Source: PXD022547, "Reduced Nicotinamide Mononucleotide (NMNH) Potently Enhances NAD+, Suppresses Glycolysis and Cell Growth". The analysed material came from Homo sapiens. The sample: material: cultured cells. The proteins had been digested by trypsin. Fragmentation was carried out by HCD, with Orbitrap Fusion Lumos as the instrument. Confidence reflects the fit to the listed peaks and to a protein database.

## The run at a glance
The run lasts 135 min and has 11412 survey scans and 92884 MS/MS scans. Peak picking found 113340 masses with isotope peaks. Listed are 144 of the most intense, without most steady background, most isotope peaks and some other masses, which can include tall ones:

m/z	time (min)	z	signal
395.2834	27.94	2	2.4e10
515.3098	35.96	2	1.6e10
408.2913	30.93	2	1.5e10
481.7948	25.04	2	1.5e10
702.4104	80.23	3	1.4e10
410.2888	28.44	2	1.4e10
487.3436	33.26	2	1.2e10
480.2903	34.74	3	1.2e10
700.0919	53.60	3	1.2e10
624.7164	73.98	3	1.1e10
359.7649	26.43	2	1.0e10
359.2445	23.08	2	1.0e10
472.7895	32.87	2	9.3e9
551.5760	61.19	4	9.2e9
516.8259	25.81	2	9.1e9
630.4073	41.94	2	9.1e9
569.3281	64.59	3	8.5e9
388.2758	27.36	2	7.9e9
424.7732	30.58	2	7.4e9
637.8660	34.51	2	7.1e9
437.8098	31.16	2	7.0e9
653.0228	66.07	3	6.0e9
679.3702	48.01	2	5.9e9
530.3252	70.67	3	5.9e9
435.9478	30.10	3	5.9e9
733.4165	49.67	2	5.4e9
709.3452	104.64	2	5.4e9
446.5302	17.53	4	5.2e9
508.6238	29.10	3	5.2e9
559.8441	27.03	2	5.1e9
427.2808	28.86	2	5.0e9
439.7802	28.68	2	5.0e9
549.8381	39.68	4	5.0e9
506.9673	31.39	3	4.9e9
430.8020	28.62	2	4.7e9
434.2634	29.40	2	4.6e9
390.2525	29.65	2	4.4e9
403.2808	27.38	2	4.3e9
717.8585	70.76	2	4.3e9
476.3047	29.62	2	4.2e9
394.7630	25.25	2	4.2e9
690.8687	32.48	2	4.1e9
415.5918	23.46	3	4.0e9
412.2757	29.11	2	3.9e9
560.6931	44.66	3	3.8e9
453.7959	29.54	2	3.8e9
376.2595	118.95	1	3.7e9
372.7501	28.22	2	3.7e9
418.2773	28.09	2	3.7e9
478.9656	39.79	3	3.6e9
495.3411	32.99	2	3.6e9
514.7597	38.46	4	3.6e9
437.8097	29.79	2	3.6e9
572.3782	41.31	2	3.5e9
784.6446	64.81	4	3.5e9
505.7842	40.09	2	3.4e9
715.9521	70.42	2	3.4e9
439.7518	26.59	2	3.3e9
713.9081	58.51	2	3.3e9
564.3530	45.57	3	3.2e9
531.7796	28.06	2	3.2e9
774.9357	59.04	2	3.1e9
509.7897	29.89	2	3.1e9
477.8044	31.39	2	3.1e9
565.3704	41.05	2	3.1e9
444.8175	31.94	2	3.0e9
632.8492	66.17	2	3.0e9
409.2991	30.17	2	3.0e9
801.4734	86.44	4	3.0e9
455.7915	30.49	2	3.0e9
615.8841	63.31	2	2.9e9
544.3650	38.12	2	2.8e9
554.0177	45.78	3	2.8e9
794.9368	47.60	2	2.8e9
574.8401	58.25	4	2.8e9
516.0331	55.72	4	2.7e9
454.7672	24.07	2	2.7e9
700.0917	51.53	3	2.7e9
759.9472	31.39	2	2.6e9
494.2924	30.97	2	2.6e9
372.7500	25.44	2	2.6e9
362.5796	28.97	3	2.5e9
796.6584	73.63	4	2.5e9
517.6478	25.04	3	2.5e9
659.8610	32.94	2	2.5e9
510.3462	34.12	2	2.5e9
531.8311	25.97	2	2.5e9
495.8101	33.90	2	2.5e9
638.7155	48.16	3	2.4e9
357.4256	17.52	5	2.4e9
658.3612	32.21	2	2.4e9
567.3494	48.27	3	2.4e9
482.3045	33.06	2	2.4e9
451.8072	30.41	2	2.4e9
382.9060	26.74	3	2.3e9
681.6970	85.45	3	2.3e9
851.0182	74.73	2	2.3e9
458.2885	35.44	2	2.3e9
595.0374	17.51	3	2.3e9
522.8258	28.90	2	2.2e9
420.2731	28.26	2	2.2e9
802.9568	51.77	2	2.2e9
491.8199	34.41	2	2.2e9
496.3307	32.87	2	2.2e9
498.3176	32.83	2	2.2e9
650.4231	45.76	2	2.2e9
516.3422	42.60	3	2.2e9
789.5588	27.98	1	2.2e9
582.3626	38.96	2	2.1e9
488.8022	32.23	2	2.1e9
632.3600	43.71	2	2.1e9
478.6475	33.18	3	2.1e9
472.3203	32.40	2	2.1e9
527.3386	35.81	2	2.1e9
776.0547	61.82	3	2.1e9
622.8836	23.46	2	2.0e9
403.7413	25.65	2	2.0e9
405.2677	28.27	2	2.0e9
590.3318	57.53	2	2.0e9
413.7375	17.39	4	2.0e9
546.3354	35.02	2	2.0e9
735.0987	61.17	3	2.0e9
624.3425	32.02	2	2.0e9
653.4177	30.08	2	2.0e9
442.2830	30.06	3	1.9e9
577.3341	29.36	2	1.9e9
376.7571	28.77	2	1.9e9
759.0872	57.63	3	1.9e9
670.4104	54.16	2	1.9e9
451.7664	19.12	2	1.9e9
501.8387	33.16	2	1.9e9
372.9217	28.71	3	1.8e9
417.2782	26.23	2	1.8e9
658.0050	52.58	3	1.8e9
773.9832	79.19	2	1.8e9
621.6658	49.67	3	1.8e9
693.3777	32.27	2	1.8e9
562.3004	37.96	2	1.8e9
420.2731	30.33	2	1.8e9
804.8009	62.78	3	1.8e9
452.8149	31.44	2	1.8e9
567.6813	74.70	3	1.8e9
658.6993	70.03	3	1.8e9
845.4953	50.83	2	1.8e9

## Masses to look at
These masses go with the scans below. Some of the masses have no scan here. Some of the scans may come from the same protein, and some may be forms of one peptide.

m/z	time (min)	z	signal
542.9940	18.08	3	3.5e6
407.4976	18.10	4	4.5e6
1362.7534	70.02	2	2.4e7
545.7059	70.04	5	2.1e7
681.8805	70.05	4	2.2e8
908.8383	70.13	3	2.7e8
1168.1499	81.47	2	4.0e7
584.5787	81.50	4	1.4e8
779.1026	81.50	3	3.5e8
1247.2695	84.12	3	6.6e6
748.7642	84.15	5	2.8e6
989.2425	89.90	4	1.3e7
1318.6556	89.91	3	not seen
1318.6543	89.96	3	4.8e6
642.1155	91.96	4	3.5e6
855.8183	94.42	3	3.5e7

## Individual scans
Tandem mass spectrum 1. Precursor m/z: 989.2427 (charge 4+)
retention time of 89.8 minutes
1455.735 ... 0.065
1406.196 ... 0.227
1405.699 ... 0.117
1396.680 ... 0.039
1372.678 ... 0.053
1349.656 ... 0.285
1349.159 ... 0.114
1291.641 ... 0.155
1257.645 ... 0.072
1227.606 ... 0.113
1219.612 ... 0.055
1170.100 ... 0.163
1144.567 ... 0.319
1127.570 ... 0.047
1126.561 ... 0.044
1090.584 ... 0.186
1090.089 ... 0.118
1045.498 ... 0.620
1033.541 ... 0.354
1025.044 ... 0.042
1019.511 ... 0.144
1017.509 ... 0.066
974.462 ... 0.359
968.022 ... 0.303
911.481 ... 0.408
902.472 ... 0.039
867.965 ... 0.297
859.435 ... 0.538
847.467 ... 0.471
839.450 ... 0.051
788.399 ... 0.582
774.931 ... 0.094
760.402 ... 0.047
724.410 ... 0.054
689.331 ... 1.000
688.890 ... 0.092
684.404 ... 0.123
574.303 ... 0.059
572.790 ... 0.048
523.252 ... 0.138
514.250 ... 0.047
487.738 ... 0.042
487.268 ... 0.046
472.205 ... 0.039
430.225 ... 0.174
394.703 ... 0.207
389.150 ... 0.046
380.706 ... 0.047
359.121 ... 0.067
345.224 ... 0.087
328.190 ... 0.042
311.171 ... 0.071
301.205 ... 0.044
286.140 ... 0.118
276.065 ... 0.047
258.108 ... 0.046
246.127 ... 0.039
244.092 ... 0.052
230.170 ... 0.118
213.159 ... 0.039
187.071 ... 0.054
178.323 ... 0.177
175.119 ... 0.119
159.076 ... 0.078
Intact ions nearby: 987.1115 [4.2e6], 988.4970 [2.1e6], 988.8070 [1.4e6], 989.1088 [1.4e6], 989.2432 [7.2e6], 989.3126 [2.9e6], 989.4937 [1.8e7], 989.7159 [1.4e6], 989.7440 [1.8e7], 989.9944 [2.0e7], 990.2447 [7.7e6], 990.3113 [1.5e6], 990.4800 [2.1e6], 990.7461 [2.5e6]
Rank 1: (+229.16)-AEGSDVAN(+0.98)AVLDGADC(+57.02)IMLSGETAK(+229.16)GDYPLEAVR - confident, 99%
From: Pyruvate kinase PKM (PKM, P14618)
What each peak is:
internal-EG-CO: 159.076
y1: 175.119
internal-EG: 187.071
internal-VL: 213.159
whole tag: 230.170
internal-DGA: 244.092
internal-AN(+0.98)A: 258.108
internal-DC(+57.02): 276.065
internal-DVA: 286.140
b1: 301.205
y3: 345.224
internal-DGAD: 359.121
internal-DC(+57.02)I: 389.150
b3: 487.268
b4: 574.303
y6: 684.404
y10++: 688.890
b5: 689.331
y11++: 724.410
a6: 760.402
y12++: 774.931
b6: 788.399
y13++: 839.450
y7: 847.467
b7: 859.435
y14++: 867.965
y15-H2O++: 902.472
y15++: 911.481
y16++: 968.022
b8: 974.462
a9: 1017.509
y9: 1019.511
y17++: 1033.541
b9: 1045.498
y18++: 1090.089
y18++ iso1: 1090.584
b10-H2O: 1126.561
b10-H2O iso1: 1127.570
b10: 1144.567
y19++: 1170.100
y20++: 1227.606
b11: 1257.645
y22++: 1291.641
y23++: 1349.159
y23++ iso1: 1349.656
b12: 1372.678
y24-H2O++: 1396.680
y24++: 1405.699
y24++ iso1: 1406.196

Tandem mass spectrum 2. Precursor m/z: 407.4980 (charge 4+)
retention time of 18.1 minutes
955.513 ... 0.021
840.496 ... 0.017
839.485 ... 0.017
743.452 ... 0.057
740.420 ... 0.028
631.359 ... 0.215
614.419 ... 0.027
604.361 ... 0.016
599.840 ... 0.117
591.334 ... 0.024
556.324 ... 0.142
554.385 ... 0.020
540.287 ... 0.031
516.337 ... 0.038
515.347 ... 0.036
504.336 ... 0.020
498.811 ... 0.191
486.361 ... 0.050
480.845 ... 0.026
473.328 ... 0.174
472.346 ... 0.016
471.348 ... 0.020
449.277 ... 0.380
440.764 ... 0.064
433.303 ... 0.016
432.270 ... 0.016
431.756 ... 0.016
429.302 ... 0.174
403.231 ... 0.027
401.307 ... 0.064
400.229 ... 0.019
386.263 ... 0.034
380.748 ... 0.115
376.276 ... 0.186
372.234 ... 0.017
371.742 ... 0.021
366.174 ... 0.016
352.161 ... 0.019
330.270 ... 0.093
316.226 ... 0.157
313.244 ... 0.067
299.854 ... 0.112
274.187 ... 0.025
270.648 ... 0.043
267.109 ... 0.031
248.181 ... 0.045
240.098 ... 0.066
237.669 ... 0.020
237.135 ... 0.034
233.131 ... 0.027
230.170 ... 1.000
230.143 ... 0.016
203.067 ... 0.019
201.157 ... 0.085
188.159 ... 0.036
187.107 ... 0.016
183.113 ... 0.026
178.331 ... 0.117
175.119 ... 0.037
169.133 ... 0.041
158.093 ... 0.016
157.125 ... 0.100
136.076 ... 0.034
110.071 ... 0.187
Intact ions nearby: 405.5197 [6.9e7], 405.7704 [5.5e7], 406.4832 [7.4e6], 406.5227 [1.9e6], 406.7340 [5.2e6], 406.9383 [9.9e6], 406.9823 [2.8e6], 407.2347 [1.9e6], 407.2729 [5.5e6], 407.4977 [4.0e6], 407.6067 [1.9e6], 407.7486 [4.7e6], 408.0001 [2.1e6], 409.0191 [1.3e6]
Rank 1: K(+229.16)ASDVHEVRK(+229.16) - fairly confident, 95%
From: Pyruvate kinase PKM (PKM, P14618)
What each peak is:
imm. H: 110.071
internal-SD: 203.067
whole tag: 230.170
internal-VH: 237.135
internal-HE: 267.109
y5+++: 299.854
y3++: 316.226
a1: 330.270
internal-DVH: 352.161
y4-H2O++: 371.742
y4-NH3++: 372.234
y1: 376.276
y4++: 380.748
y8+++: 400.229
a2: 401.307
b2: 429.302
y5-NH3++: 440.764
y5++: 449.277
y6++: 498.811
y2-NH3: 515.347
b3: 516.337
y7++: 556.324
y8++: 599.840
y3-NH3: 614.419
b4: 631.359

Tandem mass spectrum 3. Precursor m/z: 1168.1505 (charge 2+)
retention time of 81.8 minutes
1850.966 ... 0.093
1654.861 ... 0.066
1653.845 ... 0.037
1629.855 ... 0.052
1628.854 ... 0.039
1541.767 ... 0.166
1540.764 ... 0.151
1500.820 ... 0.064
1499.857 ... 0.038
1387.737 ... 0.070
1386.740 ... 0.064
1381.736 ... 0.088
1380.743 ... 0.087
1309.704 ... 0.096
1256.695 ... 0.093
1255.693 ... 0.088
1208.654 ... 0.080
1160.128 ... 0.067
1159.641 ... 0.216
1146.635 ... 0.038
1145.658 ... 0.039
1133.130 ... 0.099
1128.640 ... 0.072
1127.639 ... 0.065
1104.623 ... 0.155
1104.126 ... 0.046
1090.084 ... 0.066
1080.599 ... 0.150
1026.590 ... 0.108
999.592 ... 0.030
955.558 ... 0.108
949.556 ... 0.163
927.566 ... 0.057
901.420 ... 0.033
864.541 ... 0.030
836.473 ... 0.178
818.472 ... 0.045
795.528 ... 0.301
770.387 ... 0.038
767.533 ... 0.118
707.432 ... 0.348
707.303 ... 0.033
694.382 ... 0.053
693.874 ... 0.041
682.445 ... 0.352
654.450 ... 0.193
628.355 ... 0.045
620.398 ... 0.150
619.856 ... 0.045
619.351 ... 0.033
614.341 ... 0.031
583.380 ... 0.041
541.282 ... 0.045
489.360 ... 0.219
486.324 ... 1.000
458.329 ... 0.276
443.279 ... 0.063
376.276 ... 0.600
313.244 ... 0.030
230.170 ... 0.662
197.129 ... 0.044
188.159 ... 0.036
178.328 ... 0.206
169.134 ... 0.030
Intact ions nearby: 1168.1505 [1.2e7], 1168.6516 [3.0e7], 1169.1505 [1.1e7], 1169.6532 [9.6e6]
Rank 1: AGK(+229.16)PVIC(+57.02)ATQMLESMIK(+229.16) - confident, 99%
From: Pyruvate kinase PKM (PKM, P14618)
What each peak is:
internal-PV-CO: 169.134
internal-PV: 197.129
whole tag: 230.170
y1: 376.276
a3: 458.329
b3: 486.324
y2: 489.360
internal-PVIC(+57.02)A: 541.282
b4: 583.380
b10-H2O++: 619.351
b10-H2O++ iso1: 619.856
y3: 620.398
b10++: 628.355
a5: 654.450
b5: 682.445
b11++: 693.874
b11++ iso1: 694.382
y4: 707.432
a6: 767.533
b6: 795.528
y5-H2O: 818.472
y5: 836.473
a7: 927.566
y6: 949.556
b7: 955.558
b8: 1026.590
y7: 1080.599
y15++: 1104.126
b9: 1127.639
b9 iso1: 1128.640
precursor-NH3++: 1159.641
y8: 1208.654
b10: 1255.693
b10 iso1: 1256.695
y9: 1309.704
y10: 1380.743
y10 iso1: 1381.736
b11: 1386.740
b11 iso1: 1387.737
y11: 1540.764
y11 iso1: 1541.767
b13: 1628.854
b13 iso1: 1629.855
y12: 1653.845
y12 iso1: 1654.861

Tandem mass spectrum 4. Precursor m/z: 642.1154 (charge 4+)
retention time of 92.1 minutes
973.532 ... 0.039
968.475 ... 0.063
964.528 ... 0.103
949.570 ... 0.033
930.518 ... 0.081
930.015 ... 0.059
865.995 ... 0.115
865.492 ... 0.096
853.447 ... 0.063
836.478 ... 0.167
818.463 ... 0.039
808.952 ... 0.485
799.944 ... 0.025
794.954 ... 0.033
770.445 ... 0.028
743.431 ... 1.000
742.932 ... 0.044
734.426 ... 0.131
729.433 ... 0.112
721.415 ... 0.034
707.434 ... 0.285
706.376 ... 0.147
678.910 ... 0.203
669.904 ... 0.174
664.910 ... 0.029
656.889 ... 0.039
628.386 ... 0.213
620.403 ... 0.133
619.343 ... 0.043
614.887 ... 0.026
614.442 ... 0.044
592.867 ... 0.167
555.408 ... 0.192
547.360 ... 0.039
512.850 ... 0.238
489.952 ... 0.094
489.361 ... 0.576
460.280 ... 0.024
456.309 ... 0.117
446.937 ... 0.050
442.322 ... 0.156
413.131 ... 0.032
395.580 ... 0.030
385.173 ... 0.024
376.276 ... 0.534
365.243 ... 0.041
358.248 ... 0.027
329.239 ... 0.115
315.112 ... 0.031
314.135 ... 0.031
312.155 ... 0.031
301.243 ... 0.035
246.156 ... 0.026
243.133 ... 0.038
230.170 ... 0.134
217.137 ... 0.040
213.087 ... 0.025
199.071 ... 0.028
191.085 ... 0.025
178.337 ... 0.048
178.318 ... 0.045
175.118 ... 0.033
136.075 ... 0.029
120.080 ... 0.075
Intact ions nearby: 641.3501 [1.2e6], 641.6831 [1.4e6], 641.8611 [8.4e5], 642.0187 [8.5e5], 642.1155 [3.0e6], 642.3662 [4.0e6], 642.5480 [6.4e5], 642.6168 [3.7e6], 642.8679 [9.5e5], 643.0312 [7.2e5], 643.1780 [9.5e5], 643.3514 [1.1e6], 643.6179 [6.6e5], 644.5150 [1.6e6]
Against scan 3, the neutral mass is about 230.15 Da heavier. The peaks in common include that scan's y1, y2, y3, y4, y5 and y6. Moved by the same mass, divided by the ion's charge: that scan's b10++ to 743.431, b11++ to 808.952.
Rank 1: (+229.16)-AGK(+229.16)PVIC(+57.02)ATQ(+0.98)MLESMIK(+229.16) - confident, 98%
From: Pyruvate kinase PKM (PKM, P14618)
What each peak is:
whole tag: 230.170
internal-LE: 243.133
b3++: 358.248
y1: 376.276
b5++: 456.309
y2: 489.361
b6++: 512.850
b7++: 592.867
y3: 620.403
b8++: 628.386
b9-H2O++: 669.904
b9++: 678.910
y4: 707.434
b10-H2O++: 734.426
b10++: 743.431
b11-H2O++: 799.944
b11++: 808.952
y5-H2O: 818.463
y5: 836.478
b12++: 865.492
b12++ iso1: 865.995
b13++: 930.015
b13++ iso1: 930.518
y6: 949.570
b14-H2O++: 964.528
b14++: 973.532

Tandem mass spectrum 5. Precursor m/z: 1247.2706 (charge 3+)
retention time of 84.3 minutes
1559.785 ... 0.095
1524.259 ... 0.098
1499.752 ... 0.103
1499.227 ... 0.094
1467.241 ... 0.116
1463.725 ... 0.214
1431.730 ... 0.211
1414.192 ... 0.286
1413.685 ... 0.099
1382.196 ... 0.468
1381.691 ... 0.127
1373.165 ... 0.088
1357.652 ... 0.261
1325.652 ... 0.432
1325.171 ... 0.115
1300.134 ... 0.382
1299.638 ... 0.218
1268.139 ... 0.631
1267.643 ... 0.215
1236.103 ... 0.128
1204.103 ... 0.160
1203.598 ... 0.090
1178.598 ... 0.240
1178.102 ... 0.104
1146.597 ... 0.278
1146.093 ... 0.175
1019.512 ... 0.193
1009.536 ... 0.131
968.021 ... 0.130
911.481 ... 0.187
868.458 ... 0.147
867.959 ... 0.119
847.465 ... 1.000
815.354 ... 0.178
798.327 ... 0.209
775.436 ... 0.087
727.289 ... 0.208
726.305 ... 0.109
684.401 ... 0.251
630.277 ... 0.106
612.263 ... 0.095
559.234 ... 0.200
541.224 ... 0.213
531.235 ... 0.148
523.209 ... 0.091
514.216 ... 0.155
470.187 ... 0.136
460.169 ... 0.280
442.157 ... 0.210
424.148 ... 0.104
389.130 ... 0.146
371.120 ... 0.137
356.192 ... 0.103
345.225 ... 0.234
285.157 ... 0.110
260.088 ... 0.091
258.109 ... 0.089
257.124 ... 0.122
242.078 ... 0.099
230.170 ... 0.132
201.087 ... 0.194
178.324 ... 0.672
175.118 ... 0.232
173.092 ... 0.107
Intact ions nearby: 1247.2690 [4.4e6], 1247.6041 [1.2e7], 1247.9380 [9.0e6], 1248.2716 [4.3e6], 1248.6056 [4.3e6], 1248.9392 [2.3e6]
Relative to scan 1, this peptide measures about 214.15 Da lighter. Recurring here: scan 1's y1, y3, y6, y7, y9, y14++, y15++ and y16++.
Rank 1: AEGSDVANAVLDGADC(+57.02)IM(+15.99)LSGETAK(+229.16)GDYPLEAVR - confident, 99%
From: Pyruvate kinase PKM (PKM, P14618)
What each peak is:
a2: 173.092
y1: 175.118
b2: 201.087
whole tag: 230.170
internal-GSD-H2O: 242.078
internal-ANA: 257.124
b3: 258.109
internal-GSD: 260.088
internal-VAN: 285.157
y3: 345.225
internal-VANA: 356.192
internal-EGSD: 389.130
b5-H2O: 442.157
b5: 460.169
b6-H2O: 541.224
b6: 559.234
b7-H2O: 612.263
b7: 630.277
y6: 684.401
b8-H2O: 726.305
b8-NH3: 727.289
b9-NH3: 798.327
b9: 815.354
y7: 847.465
y14++: 867.959
y14++ iso1: 868.458
y15++: 911.481
y16++: 968.021
y9: 1019.512
y19-CH4SO++: 1146.093
y19-CH4SO++ iso1: 1146.597
y19++: 1178.102
y19++ iso1: 1178.598
y22-CH4SO++: 1267.643
y22-CH4SO++ iso1: 1268.139
y22++: 1299.638
y22++ iso1: 1300.134
y24-CH4SO++: 1381.691
y24++: 1413.685
y24++ iso1: 1414.192

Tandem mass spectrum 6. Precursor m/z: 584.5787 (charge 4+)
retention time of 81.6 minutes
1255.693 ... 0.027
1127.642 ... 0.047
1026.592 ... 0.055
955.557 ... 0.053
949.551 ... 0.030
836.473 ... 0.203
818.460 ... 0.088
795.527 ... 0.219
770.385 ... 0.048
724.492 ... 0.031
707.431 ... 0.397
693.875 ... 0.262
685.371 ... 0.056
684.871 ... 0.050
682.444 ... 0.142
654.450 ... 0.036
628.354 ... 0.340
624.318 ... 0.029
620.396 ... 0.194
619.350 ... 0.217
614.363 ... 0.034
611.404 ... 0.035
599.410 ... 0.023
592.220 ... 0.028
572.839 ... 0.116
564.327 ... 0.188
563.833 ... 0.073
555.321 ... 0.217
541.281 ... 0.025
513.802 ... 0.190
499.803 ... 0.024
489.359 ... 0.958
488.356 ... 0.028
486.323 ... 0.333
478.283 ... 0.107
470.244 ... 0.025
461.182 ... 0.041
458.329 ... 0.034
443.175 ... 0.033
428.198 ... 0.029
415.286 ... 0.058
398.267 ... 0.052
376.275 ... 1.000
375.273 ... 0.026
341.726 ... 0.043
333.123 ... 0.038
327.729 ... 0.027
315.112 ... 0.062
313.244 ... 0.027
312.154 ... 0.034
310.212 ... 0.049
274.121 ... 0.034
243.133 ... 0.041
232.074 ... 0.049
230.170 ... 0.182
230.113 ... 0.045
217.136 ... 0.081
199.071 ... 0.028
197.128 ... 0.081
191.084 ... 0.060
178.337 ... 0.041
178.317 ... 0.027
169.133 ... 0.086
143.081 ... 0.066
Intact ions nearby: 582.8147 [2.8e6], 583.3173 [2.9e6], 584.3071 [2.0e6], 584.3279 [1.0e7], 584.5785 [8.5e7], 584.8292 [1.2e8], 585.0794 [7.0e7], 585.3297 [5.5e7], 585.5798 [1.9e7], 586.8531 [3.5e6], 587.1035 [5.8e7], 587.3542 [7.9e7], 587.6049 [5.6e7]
Same neutral mass as scan 3, at another charge and at about the same time. The peaks in common include that scan's b10++, b11++, y1, y2, y3, y4, y5 and y6.
Rank 1: AGK(+229.16)PVIC(+57.02)ATQMLESMIK(+229.16) - confident, 99%
From: Pyruvate kinase PKM (PKM, P14618)
What each peak is:
internal-PV-CO: 169.133
internal-PV: 197.128
internal-TQ: 230.113
whole tag: 230.170
internal-C(+57.02)A: 232.074
internal-LE: 243.133
internal-IC(+57.02): 274.121
internal-PVI: 310.212
internal-C(+57.02)AT-H2O: 315.112
internal-C(+57.02)AT: 333.123
b5++: 341.726
y1: 376.275
b6++: 398.267
internal-GK(+229.16): 415.286
a3: 458.329
internal-C(+57.02)ATQ: 461.182
internal-PVIC(+57.02): 470.244
b7++: 478.283
b3: 486.323
y2: 489.359
b8++: 513.802
internal-PVIC(+57.02)A: 541.281
b9-H2O++: 555.321
b9++: 564.327
internal-GK(+229.16)PV: 611.404
b10-H2O++: 619.350
y3: 620.396
b10++: 628.354
a5: 654.450
b5: 682.444
b11-H2O++: 684.871
b11-H2O++ iso1: 685.371
b11++: 693.875
y4: 707.431
b6: 795.527
y5-H2O: 818.460
y5: 836.473
y6: 949.551
b7: 955.557
b8: 1026.592
b9: 1127.642
b10: 1255.693

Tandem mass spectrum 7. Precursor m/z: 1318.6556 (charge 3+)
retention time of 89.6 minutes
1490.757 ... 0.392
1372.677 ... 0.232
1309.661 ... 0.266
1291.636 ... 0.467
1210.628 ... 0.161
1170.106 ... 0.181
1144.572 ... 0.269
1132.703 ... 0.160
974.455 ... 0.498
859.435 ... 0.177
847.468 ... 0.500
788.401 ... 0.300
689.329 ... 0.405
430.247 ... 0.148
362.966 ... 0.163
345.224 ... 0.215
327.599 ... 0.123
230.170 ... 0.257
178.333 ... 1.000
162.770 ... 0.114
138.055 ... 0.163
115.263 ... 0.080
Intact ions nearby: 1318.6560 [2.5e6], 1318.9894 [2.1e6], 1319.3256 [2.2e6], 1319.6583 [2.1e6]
The same neutral mass as scan 1, at another charge and at about the same time. Shared peaks include that scan's b7, b8, b10, b12, y3, y7, y19++ and y22++.
Rank 1: (+229.16)-AEGSDVAN(+0.98)AVLDGADC(+57.02)IMLSGETAK(+229.16)GDYPLEAVR - fairly confident, 90%
From: Pyruvate kinase PKM (PKM, P14618)
What each peak is:
whole tag: 230.170
y3: 345.224
b2: 430.247
b5: 689.329
b6: 788.401
y7: 847.468
b7: 859.435
b8: 974.455
b10: 1144.572
y19++: 1170.106
y22++: 1291.636
b12: 1372.677
y26++: 1490.757

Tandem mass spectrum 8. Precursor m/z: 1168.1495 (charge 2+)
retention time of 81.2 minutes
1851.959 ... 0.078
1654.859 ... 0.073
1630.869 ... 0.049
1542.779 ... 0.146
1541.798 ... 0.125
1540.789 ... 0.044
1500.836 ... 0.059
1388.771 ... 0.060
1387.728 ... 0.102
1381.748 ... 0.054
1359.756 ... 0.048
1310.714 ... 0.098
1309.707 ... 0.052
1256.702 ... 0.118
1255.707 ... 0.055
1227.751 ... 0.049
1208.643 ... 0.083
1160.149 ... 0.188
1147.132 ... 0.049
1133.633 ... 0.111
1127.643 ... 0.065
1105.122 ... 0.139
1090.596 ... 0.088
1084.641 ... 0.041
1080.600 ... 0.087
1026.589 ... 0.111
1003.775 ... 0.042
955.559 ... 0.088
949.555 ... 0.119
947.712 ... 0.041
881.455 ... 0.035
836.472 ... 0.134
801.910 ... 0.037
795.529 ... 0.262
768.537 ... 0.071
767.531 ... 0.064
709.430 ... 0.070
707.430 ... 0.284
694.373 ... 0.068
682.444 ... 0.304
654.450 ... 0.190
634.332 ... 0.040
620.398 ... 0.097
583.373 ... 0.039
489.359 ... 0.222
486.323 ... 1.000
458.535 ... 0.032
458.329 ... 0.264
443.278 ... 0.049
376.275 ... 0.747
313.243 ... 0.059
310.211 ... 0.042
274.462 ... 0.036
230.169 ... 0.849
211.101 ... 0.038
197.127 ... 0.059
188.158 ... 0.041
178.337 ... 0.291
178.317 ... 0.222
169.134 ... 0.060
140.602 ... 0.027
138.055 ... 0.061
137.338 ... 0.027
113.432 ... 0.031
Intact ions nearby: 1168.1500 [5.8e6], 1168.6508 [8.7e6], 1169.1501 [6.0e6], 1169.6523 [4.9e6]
The same neutral mass as scan 6, at another charge and at about the same time. Recurring here: that scan's b9, b10, y1, y2, y3, y4, y5 and y6.
Rank 1: AGK(+229.16)PVIC(+57.02)ATQMLESMIK(+229.16) - confident, 99%
From: Pyruvate kinase PKM (PKM, P14618)
What each peak is:
internal-PV-CO: 169.134
internal-PV: 197.127
whole tag: 230.169
internal-PVI: 310.211
y1: 376.275
a3: 458.329
b3: 486.323
y2: 489.359
b4: 583.373
y3: 620.398
a5: 654.450
b5: 682.444
y4: 707.430
a6: 767.531
b6: 795.529
y5: 836.472
y6: 949.555
b7: 955.559
b8: 1026.589
y7: 1080.600
b9: 1127.643
y8: 1208.643
b10: 1255.707
y9: 1309.707
y11: 1540.789

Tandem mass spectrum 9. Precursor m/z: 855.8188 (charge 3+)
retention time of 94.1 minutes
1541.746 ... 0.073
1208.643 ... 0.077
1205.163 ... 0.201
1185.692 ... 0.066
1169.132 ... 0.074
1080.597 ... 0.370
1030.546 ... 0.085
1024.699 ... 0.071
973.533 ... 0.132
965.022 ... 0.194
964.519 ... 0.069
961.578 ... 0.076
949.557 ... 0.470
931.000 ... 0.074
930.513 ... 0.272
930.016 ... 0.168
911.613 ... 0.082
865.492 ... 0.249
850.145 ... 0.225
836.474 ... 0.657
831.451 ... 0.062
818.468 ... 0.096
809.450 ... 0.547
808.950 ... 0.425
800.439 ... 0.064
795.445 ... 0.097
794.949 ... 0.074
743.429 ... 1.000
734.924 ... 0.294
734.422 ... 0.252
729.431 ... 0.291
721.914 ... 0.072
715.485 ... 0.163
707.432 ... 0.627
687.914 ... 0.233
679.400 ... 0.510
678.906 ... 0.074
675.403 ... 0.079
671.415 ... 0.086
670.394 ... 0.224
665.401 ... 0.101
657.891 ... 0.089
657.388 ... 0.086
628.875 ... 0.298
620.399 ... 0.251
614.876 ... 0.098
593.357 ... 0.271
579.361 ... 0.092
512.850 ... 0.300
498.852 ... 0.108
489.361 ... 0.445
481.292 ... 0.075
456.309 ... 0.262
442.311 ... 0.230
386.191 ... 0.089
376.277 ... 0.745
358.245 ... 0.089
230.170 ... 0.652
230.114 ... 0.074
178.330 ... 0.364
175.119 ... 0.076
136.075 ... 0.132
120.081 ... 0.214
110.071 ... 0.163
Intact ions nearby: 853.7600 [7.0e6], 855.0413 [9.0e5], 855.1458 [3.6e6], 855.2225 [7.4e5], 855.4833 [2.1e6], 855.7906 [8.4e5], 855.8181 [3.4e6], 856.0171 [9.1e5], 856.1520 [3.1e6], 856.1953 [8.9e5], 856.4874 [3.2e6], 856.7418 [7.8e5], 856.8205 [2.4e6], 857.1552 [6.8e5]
Rank 1: (+229.16)-AGK(+229.16)PVIC(+57.02)ATQ(+0.98)MLESMIK(+229.16) - doubtful, 25%; something unlisted - leaning, 75%
From: Pyruvate kinase PKM (PKM, P14618), if the peptide is right
What each peak is:
whole tag: 230.170
b3++: 358.245
y1: 376.277
b5++: 456.309
y2: 489.361
b6++: 512.850
y3: 620.399
b9-NH3++: 670.394
b9++: 678.906
y4: 707.432
b3: 715.485
b10-H2O++: 734.422
b10-NH3++: 734.924
b10++: 743.429
b11-NH3++: 800.439
b11++: 808.950
b11++ iso1: 809.450
y5-H2O: 818.468
y5: 836.474
precursor-NH3+++: 850.145
b12++: 865.492
b5: 911.613
b13++: 930.016
b13++ iso1: 930.513
y6: 949.557
b14-H2O++: 964.519
b14-NH3++: 965.022
b14++: 973.533
b6: 1024.699
b15-NH3++: 1030.546
y7: 1080.597
y11: 1541.746

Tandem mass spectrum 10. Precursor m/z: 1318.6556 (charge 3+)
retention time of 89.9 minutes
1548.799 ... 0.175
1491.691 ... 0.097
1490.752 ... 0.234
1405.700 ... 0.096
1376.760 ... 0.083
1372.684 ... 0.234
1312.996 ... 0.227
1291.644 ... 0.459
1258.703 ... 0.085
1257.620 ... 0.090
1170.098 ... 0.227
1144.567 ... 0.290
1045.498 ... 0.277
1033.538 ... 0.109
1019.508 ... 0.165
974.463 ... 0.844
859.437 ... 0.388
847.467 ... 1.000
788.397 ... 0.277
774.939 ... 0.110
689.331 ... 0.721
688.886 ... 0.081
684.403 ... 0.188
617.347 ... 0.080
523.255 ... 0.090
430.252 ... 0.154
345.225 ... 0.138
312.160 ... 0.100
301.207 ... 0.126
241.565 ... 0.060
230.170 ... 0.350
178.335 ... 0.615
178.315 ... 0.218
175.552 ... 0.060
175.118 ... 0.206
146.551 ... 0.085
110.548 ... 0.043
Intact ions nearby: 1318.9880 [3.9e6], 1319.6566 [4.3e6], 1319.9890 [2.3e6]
Same precursor as scan 7 and at about the same time. The peaks in common include scan 7's b8, b10, b12, y3, y7, y19++, y22++ and y26++.
Rank 1: (+229.16)-AEGSDVAN(+0.98)AVLDGADC(+57.02)IMLSGETAK(+229.16)GDYPLEAVR - confident, 99%
From: Pyruvate kinase PKM (PKM, P14618)
What each peak is:
y1: 175.118
whole tag: 230.170
b1: 301.207
y3: 345.225
b2: 430.252
y6: 684.403
y10++: 688.886
b5: 689.331
y12++: 774.939
b6: 788.397
y7: 847.467
b7: 859.437
b8: 974.463
y9: 1019.508
y17++: 1033.538
b9: 1045.498
b10: 1144.567
y19++: 1170.098
y22++: 1291.644
b12: 1372.684
y10: 1376.760
y24++: 1405.700
y26++: 1490.752

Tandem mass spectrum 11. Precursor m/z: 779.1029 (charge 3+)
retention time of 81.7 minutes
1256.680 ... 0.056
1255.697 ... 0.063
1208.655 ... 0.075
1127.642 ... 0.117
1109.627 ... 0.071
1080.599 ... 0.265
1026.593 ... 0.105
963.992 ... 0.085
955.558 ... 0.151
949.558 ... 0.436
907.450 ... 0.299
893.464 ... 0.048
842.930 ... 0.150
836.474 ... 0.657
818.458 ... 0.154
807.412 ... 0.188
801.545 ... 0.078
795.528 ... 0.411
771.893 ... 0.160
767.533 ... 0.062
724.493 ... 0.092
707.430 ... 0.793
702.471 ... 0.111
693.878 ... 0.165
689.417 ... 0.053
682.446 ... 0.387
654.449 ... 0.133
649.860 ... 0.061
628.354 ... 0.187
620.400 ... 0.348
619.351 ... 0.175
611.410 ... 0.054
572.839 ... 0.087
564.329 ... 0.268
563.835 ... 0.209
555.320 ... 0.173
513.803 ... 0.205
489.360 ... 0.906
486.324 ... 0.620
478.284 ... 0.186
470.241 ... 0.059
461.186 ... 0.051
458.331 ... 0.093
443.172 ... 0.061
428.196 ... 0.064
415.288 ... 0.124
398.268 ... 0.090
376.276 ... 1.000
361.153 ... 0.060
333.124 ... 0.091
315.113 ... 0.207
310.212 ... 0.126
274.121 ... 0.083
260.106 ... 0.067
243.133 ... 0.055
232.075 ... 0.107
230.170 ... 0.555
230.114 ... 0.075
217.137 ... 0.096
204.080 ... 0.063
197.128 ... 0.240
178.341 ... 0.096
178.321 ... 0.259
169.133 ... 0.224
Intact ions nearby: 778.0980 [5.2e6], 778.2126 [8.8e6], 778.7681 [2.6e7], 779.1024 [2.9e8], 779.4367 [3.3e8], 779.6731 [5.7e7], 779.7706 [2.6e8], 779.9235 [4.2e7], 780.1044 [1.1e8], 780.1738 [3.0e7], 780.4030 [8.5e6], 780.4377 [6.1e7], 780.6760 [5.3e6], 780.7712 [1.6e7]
The same neutral mass as scan 3, at another charge and at about the same time. The peaks in common include that scan's y1, y2, y3, y4, y5, y6, y7 and y8.
Rank 1: AGK(+229.16)PVIC(+57.02)ATQMLESMIK(+229.16) - confident, 99%
From: Pyruvate kinase PKM (PKM, P14618)
What each peak is:
internal-PV-CO: 169.133
internal-PV: 197.128
internal-C(+57.02)A-CO: 204.080
internal-TQ: 230.114
whole tag: 230.170
internal-C(+57.02)A: 232.075
internal-LE: 243.133
internal-QM: 260.106
internal-IC(+57.02): 274.121
internal-PVI: 310.212
internal-C(+57.02)AT-H2O: 315.113
internal-C(+57.02)AT: 333.124
internal-TQM: 361.153
y1: 376.276
b6++: 398.268
internal-GK(+229.16): 415.288
a3: 458.331
internal-PVIC(+57.02): 470.241
b7++: 478.284
b3: 486.324
y2: 489.360
b8++: 513.803
b9-H2O++: 555.320
b9++: 564.329
internal-GK(+229.16)PV: 611.410
b10-H2O++: 619.351
y3: 620.400
b10++: 628.354
a5: 654.449
b5: 682.446
y4-H2O: 689.417
b11++: 693.878
y4: 707.430
a6: 767.533
b6: 795.528
y5-H2O: 818.458
y5: 836.474
y6: 949.558
b7: 955.558
b8: 1026.593
y7: 1080.599
b9-H2O: 1109.627
b9: 1127.642
y8: 1208.655
b10: 1255.697

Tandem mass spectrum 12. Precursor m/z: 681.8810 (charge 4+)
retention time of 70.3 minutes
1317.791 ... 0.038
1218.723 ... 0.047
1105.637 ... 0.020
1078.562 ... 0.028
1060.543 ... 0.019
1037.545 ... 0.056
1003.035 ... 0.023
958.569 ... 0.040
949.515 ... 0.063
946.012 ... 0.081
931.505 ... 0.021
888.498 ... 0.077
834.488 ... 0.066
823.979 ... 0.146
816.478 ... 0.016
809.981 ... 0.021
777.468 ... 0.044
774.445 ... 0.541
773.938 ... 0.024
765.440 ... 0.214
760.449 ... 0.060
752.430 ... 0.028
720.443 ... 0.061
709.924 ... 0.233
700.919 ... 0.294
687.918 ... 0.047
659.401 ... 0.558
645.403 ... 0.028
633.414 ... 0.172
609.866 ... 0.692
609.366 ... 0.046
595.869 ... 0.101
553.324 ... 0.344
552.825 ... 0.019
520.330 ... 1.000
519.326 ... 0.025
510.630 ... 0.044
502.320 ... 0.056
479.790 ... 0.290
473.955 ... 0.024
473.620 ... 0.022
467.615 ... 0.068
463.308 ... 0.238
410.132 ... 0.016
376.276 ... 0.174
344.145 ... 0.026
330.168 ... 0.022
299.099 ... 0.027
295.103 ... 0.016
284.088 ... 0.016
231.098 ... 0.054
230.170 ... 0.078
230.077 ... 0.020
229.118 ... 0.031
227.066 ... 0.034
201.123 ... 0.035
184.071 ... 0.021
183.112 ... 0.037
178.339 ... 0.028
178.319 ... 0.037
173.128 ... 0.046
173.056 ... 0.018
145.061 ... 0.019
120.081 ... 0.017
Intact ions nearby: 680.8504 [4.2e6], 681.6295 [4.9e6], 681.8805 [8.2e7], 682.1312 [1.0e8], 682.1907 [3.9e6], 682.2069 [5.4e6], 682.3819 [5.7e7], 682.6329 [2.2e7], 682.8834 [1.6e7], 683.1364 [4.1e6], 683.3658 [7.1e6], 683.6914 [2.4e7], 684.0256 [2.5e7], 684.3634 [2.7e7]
Rank 1: (+229.16)-QK(+229.16)GADFLVTEVEN(+0.98)GGSLGSK(+229.16) - confident, 99%
From: Pyruvate kinase PKM (PKM, P14618)
What each peak is:
imm. F: 120.081
internal-GS: 145.061
internal-N(+0.98)G: 173.056
internal-VT-CO: 173.128
internal-VT-H2O: 183.112
internal-VT: 201.123
internal-EV: 229.118
internal-N(+0.98)GG: 230.077
whole tag: 230.170
internal-TE: 231.098
internal-VTE: 330.168
internal-VEN(+0.98): 344.145
y1: 376.276
y2: 463.308
b5++: 479.790
y3-H2O: 502.320
y3: 520.330
b6++: 553.324
b7++: 609.866
y4: 633.414
b8++: 659.401
b9-H2O++: 700.919
b9++: 709.924
y5: 720.443
b10-H2O++: 765.440
b10++: 774.445
y6: 777.468
y7-H2O: 816.478
b11++: 823.979
y7: 834.488
b12++: 888.498
y8-H2O: 931.505
b13++: 946.012
y8: 949.515
b5: 958.569
b15++: 1003.035
b16-H2O++: 1037.545
y9-H2O: 1060.543
y9: 1078.562
b6: 1105.637
b7: 1218.723
b8: 1317.791

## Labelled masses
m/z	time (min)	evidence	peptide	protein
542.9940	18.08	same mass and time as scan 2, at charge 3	K(+229.16)ASDVHEVRK(+229.16)	PKM
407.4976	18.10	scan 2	K(+229.16)ASDVHEVRK(+229.16)	PKM
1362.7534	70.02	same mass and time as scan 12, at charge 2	(+229.16)-QK(+229.16)GADFLVTEVEN(+0.98)GGSLGSK(+229.16)	PKM
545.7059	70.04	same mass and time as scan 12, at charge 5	(+229.16)-QK(+229.16)GADFLVTEVEN(+0.98)GGSLGSK(+229.16)	PKM
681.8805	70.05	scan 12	(+229.16)-QK(+229.16)GADFLVTEVEN(+0.98)GGSLGSK(+229.16)	PKM
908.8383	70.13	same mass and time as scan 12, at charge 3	(+229.16)-QK(+229.16)GADFLVTEVEN(+0.98)GGSLGSK(+229.16)	PKM
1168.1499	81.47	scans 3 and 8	AGK(+229.16)PVIC(+57.02)ATQMLESMIK(+229.16)	PKM
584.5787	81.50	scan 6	AGK(+229.16)PVIC(+57.02)ATQMLESMIK(+229.16)	PKM
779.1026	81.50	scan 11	AGK(+229.16)PVIC(+57.02)ATQMLESMIK(+229.16)	PKM
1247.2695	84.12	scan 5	AEGSDVANAVLDGADC(+57.02)IM(+15.99)LSGETAK(+229.16)GDYPLEAVR	PKM
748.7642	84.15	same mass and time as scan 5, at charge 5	AEGSDVANAVLDGADC(+57.02)IM(+15.99)LSGETAK(+229.16)GDYPLEAVR	PKM
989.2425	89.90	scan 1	(+229.16)-AEGSDVAN(+0.98)AVLDGADC(+57.02)IMLSGETAK(+229.16)GDYPLEAVR	PKM
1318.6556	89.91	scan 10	(+229.16)-AEGSDVAN(+0.98)AVLDGADC(+57.02)IMLSGETAK(+229.16)GDYPLEAVR	PKM
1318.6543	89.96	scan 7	(+229.16)-AEGSDVAN(+0.98)AVLDGADC(+57.02)IMLSGETAK(+229.16)GDYPLEAVR	PKM
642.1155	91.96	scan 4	(+229.16)-AGK(+229.16)PVIC(+57.02)ATQ(+0.98)MLESMIK(+229.16)	PKM
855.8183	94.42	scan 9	(+229.16)-AGK(+229.16)PVIC(+57.02)ATQ(+0.98)MLESMIK(+229.16) (only a guess)	PKM, if the peptide is right

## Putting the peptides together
- Scans 1, 2, 3, 4, 5, 6, 7, 8, 10, 11 and 12: 4 peptides of Pyruvate kinase PKM (PKM, P14618). These scans cover residues 187-206, 247-256, 320-336 and 343-376 of its 531 residues. Scan 9 may belong here too.